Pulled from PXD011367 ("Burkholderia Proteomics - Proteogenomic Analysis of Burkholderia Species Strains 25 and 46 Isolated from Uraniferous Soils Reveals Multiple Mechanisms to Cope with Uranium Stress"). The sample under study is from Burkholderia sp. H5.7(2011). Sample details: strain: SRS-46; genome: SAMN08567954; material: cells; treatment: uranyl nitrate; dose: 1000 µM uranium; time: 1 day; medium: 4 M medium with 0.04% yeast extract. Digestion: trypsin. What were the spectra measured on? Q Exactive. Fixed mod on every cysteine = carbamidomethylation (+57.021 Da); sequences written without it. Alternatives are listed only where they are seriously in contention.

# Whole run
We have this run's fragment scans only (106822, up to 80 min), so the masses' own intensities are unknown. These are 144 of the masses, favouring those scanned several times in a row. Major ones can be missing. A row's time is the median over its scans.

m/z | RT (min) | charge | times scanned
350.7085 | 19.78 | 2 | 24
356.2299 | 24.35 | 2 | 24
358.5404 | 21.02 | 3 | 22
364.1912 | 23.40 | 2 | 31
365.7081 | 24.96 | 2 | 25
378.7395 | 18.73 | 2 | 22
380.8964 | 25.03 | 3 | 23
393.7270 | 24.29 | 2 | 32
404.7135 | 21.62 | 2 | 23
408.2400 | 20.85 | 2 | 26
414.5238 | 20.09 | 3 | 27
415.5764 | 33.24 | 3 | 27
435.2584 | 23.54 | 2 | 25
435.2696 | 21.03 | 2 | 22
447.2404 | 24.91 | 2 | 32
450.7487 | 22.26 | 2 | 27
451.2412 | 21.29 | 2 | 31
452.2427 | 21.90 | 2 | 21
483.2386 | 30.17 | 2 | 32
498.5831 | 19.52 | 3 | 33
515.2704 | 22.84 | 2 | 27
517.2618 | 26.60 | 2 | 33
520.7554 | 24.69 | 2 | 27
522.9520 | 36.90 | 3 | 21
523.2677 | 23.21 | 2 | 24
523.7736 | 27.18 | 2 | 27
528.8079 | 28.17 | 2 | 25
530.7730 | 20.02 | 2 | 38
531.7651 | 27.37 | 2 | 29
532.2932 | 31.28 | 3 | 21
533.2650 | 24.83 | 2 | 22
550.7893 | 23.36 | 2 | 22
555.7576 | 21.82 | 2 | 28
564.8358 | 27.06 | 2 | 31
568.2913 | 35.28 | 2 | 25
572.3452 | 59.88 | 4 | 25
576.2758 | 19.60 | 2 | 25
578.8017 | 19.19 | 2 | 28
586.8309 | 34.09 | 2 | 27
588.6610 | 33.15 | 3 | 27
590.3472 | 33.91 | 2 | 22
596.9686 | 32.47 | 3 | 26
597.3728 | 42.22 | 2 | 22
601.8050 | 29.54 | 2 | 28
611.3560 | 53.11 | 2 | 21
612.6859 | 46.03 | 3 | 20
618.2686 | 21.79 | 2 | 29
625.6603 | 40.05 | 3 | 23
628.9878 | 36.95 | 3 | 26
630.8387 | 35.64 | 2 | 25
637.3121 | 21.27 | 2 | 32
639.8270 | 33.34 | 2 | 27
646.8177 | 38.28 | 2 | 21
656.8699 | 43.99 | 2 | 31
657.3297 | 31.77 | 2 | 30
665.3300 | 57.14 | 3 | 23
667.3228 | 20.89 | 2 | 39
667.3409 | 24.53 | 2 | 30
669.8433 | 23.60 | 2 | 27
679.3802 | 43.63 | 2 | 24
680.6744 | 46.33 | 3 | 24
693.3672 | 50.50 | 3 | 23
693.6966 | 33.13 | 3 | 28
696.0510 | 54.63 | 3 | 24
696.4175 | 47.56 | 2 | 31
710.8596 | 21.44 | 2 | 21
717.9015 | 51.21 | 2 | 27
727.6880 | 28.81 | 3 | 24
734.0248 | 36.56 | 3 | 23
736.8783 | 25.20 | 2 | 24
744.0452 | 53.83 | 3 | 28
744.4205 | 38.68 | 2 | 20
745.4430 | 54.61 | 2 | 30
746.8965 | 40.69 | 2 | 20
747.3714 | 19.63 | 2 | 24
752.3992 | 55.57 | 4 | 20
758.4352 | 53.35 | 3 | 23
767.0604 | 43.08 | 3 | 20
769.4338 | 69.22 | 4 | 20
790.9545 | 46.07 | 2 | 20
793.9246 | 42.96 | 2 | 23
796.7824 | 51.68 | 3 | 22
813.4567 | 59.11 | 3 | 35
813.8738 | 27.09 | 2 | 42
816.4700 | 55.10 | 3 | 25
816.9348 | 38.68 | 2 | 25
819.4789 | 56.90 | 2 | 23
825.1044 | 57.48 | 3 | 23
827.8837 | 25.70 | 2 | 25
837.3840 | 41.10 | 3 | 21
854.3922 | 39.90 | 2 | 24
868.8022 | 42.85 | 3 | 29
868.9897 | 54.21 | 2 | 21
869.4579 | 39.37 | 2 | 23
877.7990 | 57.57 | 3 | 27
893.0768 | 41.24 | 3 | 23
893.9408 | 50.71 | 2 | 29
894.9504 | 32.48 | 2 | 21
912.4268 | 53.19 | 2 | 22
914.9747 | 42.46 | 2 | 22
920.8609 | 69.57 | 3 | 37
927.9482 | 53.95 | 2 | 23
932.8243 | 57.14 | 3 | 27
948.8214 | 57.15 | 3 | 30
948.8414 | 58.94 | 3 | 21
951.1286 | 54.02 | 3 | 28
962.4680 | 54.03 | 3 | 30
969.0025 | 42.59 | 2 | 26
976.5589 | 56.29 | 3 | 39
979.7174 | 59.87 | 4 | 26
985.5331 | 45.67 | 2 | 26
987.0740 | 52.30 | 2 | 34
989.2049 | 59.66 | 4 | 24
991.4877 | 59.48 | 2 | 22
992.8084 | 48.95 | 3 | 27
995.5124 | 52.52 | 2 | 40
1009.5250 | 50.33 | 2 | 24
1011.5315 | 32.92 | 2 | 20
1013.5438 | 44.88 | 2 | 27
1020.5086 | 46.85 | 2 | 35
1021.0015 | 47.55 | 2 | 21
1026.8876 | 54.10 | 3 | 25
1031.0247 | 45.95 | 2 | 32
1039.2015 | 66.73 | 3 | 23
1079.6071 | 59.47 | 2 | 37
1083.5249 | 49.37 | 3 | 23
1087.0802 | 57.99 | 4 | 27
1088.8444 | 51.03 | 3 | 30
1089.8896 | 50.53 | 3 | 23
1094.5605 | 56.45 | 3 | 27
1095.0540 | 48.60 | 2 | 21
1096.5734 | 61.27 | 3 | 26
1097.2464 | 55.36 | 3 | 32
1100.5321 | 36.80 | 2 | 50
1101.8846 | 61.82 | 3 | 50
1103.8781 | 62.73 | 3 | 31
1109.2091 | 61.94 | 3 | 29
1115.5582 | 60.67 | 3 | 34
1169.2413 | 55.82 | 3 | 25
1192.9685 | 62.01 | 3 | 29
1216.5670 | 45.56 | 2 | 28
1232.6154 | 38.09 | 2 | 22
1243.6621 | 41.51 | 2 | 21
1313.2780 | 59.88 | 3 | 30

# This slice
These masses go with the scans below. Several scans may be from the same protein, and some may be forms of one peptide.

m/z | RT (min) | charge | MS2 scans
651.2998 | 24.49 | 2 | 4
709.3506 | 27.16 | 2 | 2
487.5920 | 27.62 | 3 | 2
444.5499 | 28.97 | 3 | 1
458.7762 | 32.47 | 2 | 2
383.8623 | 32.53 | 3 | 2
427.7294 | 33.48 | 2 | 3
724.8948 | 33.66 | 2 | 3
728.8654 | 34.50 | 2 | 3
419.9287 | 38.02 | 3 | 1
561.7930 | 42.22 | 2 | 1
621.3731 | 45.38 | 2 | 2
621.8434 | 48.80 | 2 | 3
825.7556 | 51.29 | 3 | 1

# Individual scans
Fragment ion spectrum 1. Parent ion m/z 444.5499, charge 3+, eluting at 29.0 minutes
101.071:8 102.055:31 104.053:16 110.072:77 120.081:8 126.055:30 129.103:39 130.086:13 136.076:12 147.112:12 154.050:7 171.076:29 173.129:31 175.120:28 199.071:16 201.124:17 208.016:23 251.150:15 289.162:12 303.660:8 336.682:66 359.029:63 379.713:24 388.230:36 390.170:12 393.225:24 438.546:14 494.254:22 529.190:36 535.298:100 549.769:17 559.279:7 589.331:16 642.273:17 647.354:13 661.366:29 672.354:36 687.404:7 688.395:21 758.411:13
Rank 1: QSESDLHFVNR
Posterior probability: 99%
Identified fragments:
- 101.07: a1
- 102.06: imm. E
- 110.07: imm. H
- 120.08: imm. F
- 175.12: y1
- 199.07: b2-NH3
- 251.15: int(LH)
- 289.16: y2
- 336.68: y5(2+)
- 388.23: y3
- 390.17: b7-H2O(2+)
- 393.23: y6(2+)
- 438.55: precursor-H2O(3+)
- 494.25: y8(2+)
- 529.19: b5-H2O
- 535.30: y4
- 549.77: y9-H2O(2+)
- 642.27: b6-H2O
- 672.35: y5

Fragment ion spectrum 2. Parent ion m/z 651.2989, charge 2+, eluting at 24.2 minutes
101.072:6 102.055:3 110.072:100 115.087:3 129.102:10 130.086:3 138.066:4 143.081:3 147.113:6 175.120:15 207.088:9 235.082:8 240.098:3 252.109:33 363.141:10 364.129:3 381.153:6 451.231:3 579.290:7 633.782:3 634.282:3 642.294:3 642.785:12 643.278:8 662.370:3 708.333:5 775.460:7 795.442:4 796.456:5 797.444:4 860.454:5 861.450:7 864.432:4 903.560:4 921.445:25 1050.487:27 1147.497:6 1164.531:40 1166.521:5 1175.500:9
Rank 1: HNEGGVEQFER
Posterior probability: 99%
Identified fragments:
- 101.07: imm. Q
- 102.06: imm. E
- 110.07: imm. H
- 175.12: y1
- 235.08: b2-NH3
- 252.11: b2
- 363.14: b3-H2O
- 364.13: b3-NH3
- 381.15: b3
- 451.23: y3
- 579.29: y4
- 642.29: precursor-H2O(2+)
- 642.79: precursor-NH3(2+)
- 708.33: y5
- 921.45: y8
- 1050.49: y9
- 1147.50: y10-NH3
- 1164.53: y10

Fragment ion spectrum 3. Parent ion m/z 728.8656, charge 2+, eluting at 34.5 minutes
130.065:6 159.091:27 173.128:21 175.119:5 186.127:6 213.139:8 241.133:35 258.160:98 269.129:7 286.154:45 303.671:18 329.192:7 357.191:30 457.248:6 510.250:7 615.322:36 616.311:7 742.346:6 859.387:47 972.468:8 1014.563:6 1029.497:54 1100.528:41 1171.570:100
Rank 1: WVAAGIEDGTQGPR
Posterior probability: 99%
Identified fragments:
- 159.09: imm. W
- 175.12: y1
- 258.16: a2
- 286.15: b2
- 329.19: y3
- 357.19: b3
- 457.25: y4
- 615.32: y6
- 859.39: y8
- 972.47: y9
- 1029.50: y10
- 1100.53: y11
- 1171.57: y12

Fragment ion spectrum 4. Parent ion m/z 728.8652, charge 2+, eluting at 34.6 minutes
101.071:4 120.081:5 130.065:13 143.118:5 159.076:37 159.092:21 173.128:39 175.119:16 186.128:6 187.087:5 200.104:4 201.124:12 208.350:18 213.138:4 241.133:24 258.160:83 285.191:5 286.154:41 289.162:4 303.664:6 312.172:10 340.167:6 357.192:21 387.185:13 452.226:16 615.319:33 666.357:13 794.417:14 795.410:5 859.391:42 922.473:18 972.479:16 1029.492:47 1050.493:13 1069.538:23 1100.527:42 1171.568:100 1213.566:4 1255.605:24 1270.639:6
The same precursor as scan 3 and at about the same time. The peaks in common include that scan's b3, y1, y6, y8, y9, y10, y11 and y12.
Rank 1: WVAAGIEDGTQGPR
Posterior probability: 99%
Identified fragments:
- 101.07: imm. Q
- 159.08: int(GT)
- 159.09: imm. W
- 175.12: y1
- 200.10: int(AAG)
- 258.16: a2
- 286.15: b2
- 357.19: b3
- 615.32: y6
- 859.39: y8
- 972.48: y9
- 1029.49: y10
- 1100.53: y11
- 1171.57: y12
- 1270.64: y13

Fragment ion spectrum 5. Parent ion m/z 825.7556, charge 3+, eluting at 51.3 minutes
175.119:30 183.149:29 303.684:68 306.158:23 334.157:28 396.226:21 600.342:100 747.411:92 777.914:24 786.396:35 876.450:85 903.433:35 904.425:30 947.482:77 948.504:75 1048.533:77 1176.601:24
Rank 1: WFIENNVPIGQQTAEFPQSLR selected as M+1
Posterior probability: 80%
Also possible: WFIEN(+0.98)NVPIGQQTAEFPQSLR (confidence 5%)
The extra dalton could be deamidation or an isotope peak.
Identified fragments under the best match:
- 175.12: y1
- 306.16: a2
- 334.16: b2
- 600.34: y5
- 747.41: y6
- 786.40: y14(2+)
- 876.45: y7
- 903.43: b7
- 947.48: y8
- 1048.53: y9
- 1176.60: y10

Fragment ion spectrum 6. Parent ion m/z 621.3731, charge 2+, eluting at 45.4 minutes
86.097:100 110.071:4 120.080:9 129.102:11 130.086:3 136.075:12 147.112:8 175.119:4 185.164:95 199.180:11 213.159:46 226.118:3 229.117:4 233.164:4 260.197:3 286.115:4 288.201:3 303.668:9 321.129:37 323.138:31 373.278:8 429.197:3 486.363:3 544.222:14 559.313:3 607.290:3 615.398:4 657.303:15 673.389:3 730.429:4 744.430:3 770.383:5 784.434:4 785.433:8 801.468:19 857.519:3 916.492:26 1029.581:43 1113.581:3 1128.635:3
Rank 1: IVLDADEIIIK
Posterior probability: 99%
Identified fragments:
- 86.10: imm. L/I
- 129.10: y1-H2O
- 130.09: y1-NH3
- 147.11: y1
- 185.16: a2
- 213.16: b2
- 229.12: int(LD)
- 260.20: y2
- 373.28: y3
- 429.20: int(ADEI)
- 486.36: y4
- 615.40: y5
- 730.43: y6
- 784.43: y7-NH3
- 801.47: y7
- 916.49: y8
- 1029.58: y9
- 1128.64: y10

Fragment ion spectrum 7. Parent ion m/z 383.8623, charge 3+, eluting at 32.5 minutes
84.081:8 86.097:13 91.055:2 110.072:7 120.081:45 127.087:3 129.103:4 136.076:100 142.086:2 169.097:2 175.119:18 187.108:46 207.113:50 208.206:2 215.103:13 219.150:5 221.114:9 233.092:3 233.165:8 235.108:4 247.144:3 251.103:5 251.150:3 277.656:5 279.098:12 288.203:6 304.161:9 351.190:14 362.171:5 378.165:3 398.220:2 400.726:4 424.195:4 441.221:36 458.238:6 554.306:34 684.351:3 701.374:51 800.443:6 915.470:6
Rank 1: AYDVFLHER
Posterior probability: 99%
Identified fragments:
- 86.10: imm. L/I
- 110.07: imm. H
- 120.08: imm. F
- 136.08: imm. Y
- 175.12: y1
- 187.11: int(DV-CO)
- 207.11: a2
- 215.10: int(DV)
- 219.15: int(VF-CO)
- 221.11: y3(2+)
- 235.11: b2
- 247.14: int(VF)
- 251.10: int(YD-CO)
- 251.15: int(LH)
- 277.66: y4(2+)
- 279.10: int(YD)
- 304.16: y2
- 351.19: y5(2+)
- 362.17: int(DVF)
- 378.17: int(YDV)
- 398.22: int(FLH)
- 400.73: y6(2+)
- 424.20: y3-NH3
- 441.22: y3
- 458.24: y7(2+)
- 554.31: y4
- 684.35: y5-NH3
- 701.37: y5
- 800.44: y6
- 915.47: y7

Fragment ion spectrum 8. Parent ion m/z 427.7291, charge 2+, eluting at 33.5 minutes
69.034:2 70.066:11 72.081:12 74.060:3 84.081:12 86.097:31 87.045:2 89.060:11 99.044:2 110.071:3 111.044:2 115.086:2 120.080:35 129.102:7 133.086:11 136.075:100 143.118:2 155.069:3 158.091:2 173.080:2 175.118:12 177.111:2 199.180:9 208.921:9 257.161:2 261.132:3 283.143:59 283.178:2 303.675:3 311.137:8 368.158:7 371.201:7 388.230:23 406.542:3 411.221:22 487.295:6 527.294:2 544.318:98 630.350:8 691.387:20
Rank 1: YFGVGGVR
Posterior probability: 99%
Identified fragments:
- 72.08: imm. V
- 120.08: imm. F
- 136.08: imm. Y
- 158.09: y1-NH3
- 175.12: y1
- 257.16: y2-NH3
- 283.14: a2
- 311.14: b2
- 368.16: b3
- 371.20: y4-NH3
- 388.23: y4
- 487.30: y5
- 527.29: y6-NH3
- 544.32: y6
- 691.39: y7

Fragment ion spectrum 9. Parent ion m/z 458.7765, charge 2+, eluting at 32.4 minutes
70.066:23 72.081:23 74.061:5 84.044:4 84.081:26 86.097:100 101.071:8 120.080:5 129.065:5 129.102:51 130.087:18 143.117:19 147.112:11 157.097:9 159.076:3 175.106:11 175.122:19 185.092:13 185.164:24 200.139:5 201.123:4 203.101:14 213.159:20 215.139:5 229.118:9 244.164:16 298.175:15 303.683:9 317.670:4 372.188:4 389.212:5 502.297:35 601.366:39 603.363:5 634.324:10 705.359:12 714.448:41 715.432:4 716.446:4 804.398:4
Rank 1: TTLVIVDR
Posterior probability: 99%
Identified fragments:
- 72.08: imm. V
- 74.06: a1
- 86.10: imm. L/I
- 175.11: a2
- 175.12: y1
- 185.09: b2-H2O
- 185.16: int(LV-CO)
- 203.10: b2
- 213.16: int(LV)
- 215.14: int(TL)
- 298.18: b3-H2O
- 372.19: y3-NH3
- 389.21: y3
- 502.30: y4
- 601.37: y5
- 714.45: y6

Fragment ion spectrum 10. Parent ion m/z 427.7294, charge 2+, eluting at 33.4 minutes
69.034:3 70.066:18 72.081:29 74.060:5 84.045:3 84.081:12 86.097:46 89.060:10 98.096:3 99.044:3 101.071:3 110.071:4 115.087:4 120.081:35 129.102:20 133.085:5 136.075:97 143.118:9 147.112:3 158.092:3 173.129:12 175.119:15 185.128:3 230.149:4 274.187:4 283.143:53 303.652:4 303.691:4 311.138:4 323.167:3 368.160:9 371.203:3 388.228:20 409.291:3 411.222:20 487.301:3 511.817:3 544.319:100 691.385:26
Same precursor as scan 8 and at about the same time. Shared peaks include scan 8's b2, b3, y1, y4, y5, y6 and y7.
Rank 1: YFGVGGVR
Posterior probability: 99%
Identified fragments:
- 72.08: imm. V
- 120.08: imm. F
- 136.08: imm. Y
- 158.09: y1-NH3
- 175.12: y1
- 274.19: y2
- 283.14: a2
- 311.14: b2
- 368.16: b3
- 371.20: y4-NH3
- 388.23: y4
- 487.30: y5
- 544.32: y6
- 691.39: y7

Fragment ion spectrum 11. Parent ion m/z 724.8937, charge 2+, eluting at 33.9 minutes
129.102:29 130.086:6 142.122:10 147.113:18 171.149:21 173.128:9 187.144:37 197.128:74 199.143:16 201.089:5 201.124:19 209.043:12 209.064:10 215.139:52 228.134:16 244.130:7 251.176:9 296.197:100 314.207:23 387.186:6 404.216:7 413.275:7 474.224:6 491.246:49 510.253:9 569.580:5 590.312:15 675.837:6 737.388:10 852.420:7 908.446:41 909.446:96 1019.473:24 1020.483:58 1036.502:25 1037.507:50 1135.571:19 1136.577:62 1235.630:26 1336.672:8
Rank 1: ITVVQGNFVSQEK
Posterior probability: 99%
Identified fragments:
- 129.10: y1-H2O
- 130.09: y1-NH3
- 147.11: y1
- 171.15: int(VV-CO)
- 173.13: int(TV-CO)
- 187.14: a2
- 197.13: b2-H2O
- 199.14: int(VV)
- 201.12: int(TV)
- 215.14: b2
- 228.13: int(VQ)
- 296.20: b3-H2O
- 314.21: b3
- 387.19: y3-NH3
- 404.22: y3
- 413.28: b4
- 474.22: y4-NH3
- 491.25: y4
- 590.31: y5
- 737.39: y6
- 908.45: y8
- 1019.47: y9-NH3
- 1036.50: y9
- 1135.57: y10

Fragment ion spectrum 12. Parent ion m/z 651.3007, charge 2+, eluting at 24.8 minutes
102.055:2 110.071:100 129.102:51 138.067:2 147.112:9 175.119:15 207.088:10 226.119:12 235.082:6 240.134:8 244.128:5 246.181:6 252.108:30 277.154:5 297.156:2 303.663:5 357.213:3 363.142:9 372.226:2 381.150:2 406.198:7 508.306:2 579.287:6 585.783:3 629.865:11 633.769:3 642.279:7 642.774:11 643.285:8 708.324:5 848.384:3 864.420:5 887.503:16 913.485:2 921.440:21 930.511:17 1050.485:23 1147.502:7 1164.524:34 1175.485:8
The same precursor as scan 2. Recurring here: that scan's b2, b3, y1, y4, y5, y8, y9 and y10.
Rank 1: HNEGGVEQFER
Posterior probability: 99%
Identified fragments:
- 102.06: imm. E
- 110.07: imm. H
- 175.12: y1
- 235.08: b2-NH3
- 252.11: b2
- 363.14: b3-H2O
- 381.15: b3
- 579.29: y4
- 708.32: y5
- 864.42: y7
- 921.44: y8
- 1050.49: y9
- 1147.50: y10-NH3
- 1164.52: y10

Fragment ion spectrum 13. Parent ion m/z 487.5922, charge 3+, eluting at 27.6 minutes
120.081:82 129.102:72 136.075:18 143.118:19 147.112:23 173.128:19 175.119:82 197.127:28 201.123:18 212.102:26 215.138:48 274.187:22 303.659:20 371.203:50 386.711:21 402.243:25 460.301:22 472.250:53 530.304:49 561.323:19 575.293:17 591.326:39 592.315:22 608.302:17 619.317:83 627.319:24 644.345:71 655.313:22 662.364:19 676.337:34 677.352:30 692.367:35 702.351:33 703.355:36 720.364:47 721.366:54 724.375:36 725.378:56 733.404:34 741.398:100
Rank 1: DRVTFTPNQQVR
Posterior probability: 99%
Identified fragments:
- 120.08: imm. F
- 173.13: int(VT-CO)
- 175.12: y1
- 201.12: int(VT)
- 212.10: int(PN)
- 274.19: y2
- 371.20: b3
- 402.24: y3
- 472.25: b4
- 530.30: y4
- 591.33: a5
- 619.32: b5
- 627.32: y5-NH3
- 644.35: y5
- 692.37: a6
- 702.35: b6-H2O
- 720.36: b6
- 724.38: y6-NH3
- 741.40: y6

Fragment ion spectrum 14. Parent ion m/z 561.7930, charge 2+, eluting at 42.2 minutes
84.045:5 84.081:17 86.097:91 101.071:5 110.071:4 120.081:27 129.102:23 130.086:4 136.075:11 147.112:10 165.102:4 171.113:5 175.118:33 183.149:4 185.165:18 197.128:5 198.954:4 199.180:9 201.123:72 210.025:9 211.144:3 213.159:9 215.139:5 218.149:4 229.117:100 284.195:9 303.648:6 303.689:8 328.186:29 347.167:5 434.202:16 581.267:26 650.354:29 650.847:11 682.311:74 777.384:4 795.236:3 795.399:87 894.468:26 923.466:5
Rank 1: DLVLTFSGDR
Posterior probability: 99%
Identified fragments:
- 86.10: imm. L/I
- 120.08: imm. F
- 175.12: y1
- 185.17: int(LV-CO)
- 197.13: int(LT-H2O)
- 201.12: a2
- 213.16: int(LV)
- 215.14: int(LT)
- 229.12: b2
- 328.19: b3
- 347.17: y3
- 434.20: y4
- 581.27: y5
- 682.31: y6
- 777.38: y7-H2O
- 795.40: y7
- 894.47: y8

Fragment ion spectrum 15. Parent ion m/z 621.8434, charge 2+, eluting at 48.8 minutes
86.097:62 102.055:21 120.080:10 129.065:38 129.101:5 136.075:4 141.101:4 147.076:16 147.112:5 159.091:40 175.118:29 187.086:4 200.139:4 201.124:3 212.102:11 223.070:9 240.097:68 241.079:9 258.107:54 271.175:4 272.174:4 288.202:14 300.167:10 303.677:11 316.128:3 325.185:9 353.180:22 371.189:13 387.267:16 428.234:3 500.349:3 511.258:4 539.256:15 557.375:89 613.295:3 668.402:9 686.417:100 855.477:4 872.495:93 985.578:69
Rank 1: EQLWEGLVLR
Posterior probability: 99%
Identified fragments:
- 86.10: imm. L/I
- 102.06: a1
- 159.09: imm. W
- 175.12: y1
- 240.10: b2-H2O
- 241.08: b2-NH3
- 258.11: b2
- 271.18: y2-NH3
- 272.17: int(LW-CO)
- 288.20: y2
- 300.17: int(LW)
- 316.13: int(WE)
- 353.18: b3-H2O
- 371.19: b3
- 387.27: y3
- 428.23: y7-NH3(2+)
- 500.35: y4
- 539.26: b4-H2O
- 557.38: y5
- 668.40: y6-H2O
- 686.42: y6
- 855.48: y7-NH3
- 872.50: y7
- 985.58: y8

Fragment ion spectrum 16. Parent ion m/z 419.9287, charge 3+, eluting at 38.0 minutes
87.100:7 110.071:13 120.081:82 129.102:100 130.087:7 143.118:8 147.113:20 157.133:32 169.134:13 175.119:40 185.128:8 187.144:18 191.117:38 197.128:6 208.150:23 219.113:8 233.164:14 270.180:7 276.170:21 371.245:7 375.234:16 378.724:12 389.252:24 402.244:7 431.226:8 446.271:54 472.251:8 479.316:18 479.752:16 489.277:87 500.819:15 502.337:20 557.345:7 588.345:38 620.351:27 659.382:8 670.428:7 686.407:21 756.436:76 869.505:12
Rank 1: IFKIPAVSQVR
Posterior probability: 99%
Identified fragments:
- 120.08: imm. F
- 175.12: y1
- 233.16: a2
- 276.17: int(FK)
- 371.25: b3-H2O
- 378.72: y7(2+)
- 389.25: b3
- 402.24: y3
- 472.25: y4-NH3
- 489.28: y4
- 502.34: b4
- 588.35: y5
- 659.38: y6
- 670.43: b6
- 756.44: y7

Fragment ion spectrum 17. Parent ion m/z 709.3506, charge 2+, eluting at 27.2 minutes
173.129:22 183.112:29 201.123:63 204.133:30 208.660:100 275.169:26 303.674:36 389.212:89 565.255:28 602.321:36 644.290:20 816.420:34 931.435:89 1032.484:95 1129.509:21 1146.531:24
Rank 1: LSANTDDVNVNAGK
Posterior probability: 99%
Identified fragments:
- 173.13: a2
- 183.11: b2-H2O
- 201.12: b2
- 204.13: y2
- 275.17: y3
- 389.21: y4
- 565.26: y11-NH3(2+)
- 602.32: y6
- 644.29: y13-NH3(2+)
- 816.42: y8
- 931.44: y9
- 1032.48: y10
- 1129.51: y11-NH3
- 1146.53: y11

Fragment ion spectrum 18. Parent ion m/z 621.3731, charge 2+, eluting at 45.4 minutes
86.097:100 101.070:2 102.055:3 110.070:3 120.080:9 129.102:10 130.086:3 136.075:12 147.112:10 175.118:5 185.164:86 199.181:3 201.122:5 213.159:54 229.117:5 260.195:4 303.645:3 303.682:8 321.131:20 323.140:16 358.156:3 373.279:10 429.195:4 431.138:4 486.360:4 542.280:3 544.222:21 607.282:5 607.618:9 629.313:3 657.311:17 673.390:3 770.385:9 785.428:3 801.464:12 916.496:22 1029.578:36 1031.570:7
Same precursor as scan 6 and at about the same time. Shared peaks include scan 6's b2, y1, y2, y3, y4, y7, y8 and y9.
Rank 1: IVLDADEIIIK
Posterior probability: 99%
Identified fragments:
- 86.10: imm. L/I
- 102.06: imm. E
- 129.10: y1-H2O
- 130.09: y1-NH3
- 147.11: y1
- 185.16: a2
- 201.12: int(LD-CO)
- 213.16: b2
- 229.12: int(LD)
- 260.20: y2
- 358.16: int(DEI)
- 373.28: y3
- 429.20: int(ADEI)
- 431.14: int(DADE)
- 486.36: y4
- 801.46: y7
- 916.50: y8
- 1029.58: y9

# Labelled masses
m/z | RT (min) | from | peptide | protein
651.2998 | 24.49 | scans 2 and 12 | HNEGGVEQFER | Lrp/AsnC family transcriptional regulator (A0A8I1AV31)
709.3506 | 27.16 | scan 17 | LSANTDDVNVNAGK | a variant or close relative of Type IV secretion protein Rhs (A0ABD4E6V2)
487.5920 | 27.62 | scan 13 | DRVTFTPNQQVR | DUF1857 family protein (A0AB74CZ82)
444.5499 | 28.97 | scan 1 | QSESDLHFVNR | Type IV secretion protein Rhs (A0ABD4E6V2)
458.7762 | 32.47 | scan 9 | TTLVIVDR | Type IV secretion protein Rhs (A0ABD4E6V2)
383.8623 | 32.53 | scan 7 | AYDVFLHER | Lrp/AsnC family transcriptional regulator (A0A8I1AV31)
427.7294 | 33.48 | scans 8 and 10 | YFGVGGVR | Type IV secretion protein Rhs (A0ABD4E6V2)
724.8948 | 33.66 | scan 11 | ITVVQGNFVSQEK | bamE
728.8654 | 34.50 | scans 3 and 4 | WVAAGIEDGTQGPR | Type IV secretion protein Rhs (A0ABD4E6V2)
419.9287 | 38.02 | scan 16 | IFKIPAVSQVR | Lrp/AsnC family transcriptional regulator (A0A8I1AV31)
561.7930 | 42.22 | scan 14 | DLVLTFSGDR | a variant or close relative of bamE
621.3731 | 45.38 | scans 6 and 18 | IVLDADEIIIK | Type IV secretion protein Rhs (A0ABD4E6V2)
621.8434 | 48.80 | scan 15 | EQLWEGLVLR | DUF1857 family protein (A0AB74CZ82)
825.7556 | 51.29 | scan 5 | WFIENNVPIGQQTAEFPQSLR selected as M+1 (uncertain) | a variant or close relative of Type IV secretion protein Rhs (A0ABD4E6V2)

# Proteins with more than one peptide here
- Scans 1, 3, 4, 5, 6, 8, 9, 10, 17 and 18: 7 peptides of Type IV secretion protein Rhs (WJ68_02500, A0ABD4E6V2, Burkholderia ubonensis) or of its close relatives.
- Scans 2, 7, 12 and 16: 3 peptides of Lrp/AsnC family transcriptional regulator (JAO13_25695, A0A8I1AV31, Burkholderia cepacia). These scans cover residues 80-90 and 121-140 of its 156 residues.
- Scans 11 and 14: 2 peptides of Outer membrane protein assembly factor BamE (bamE, A0A0J5WJ22, Burkholderia cepacia) or of its close relatives.
- Scans 13 and 15: 2 peptides of DUF1857 family protein (DF015_32500, A0AB74CZ82, Burkholderia ubonensis). These scans cover residues 22-31 and 68-79 of its 160 residues.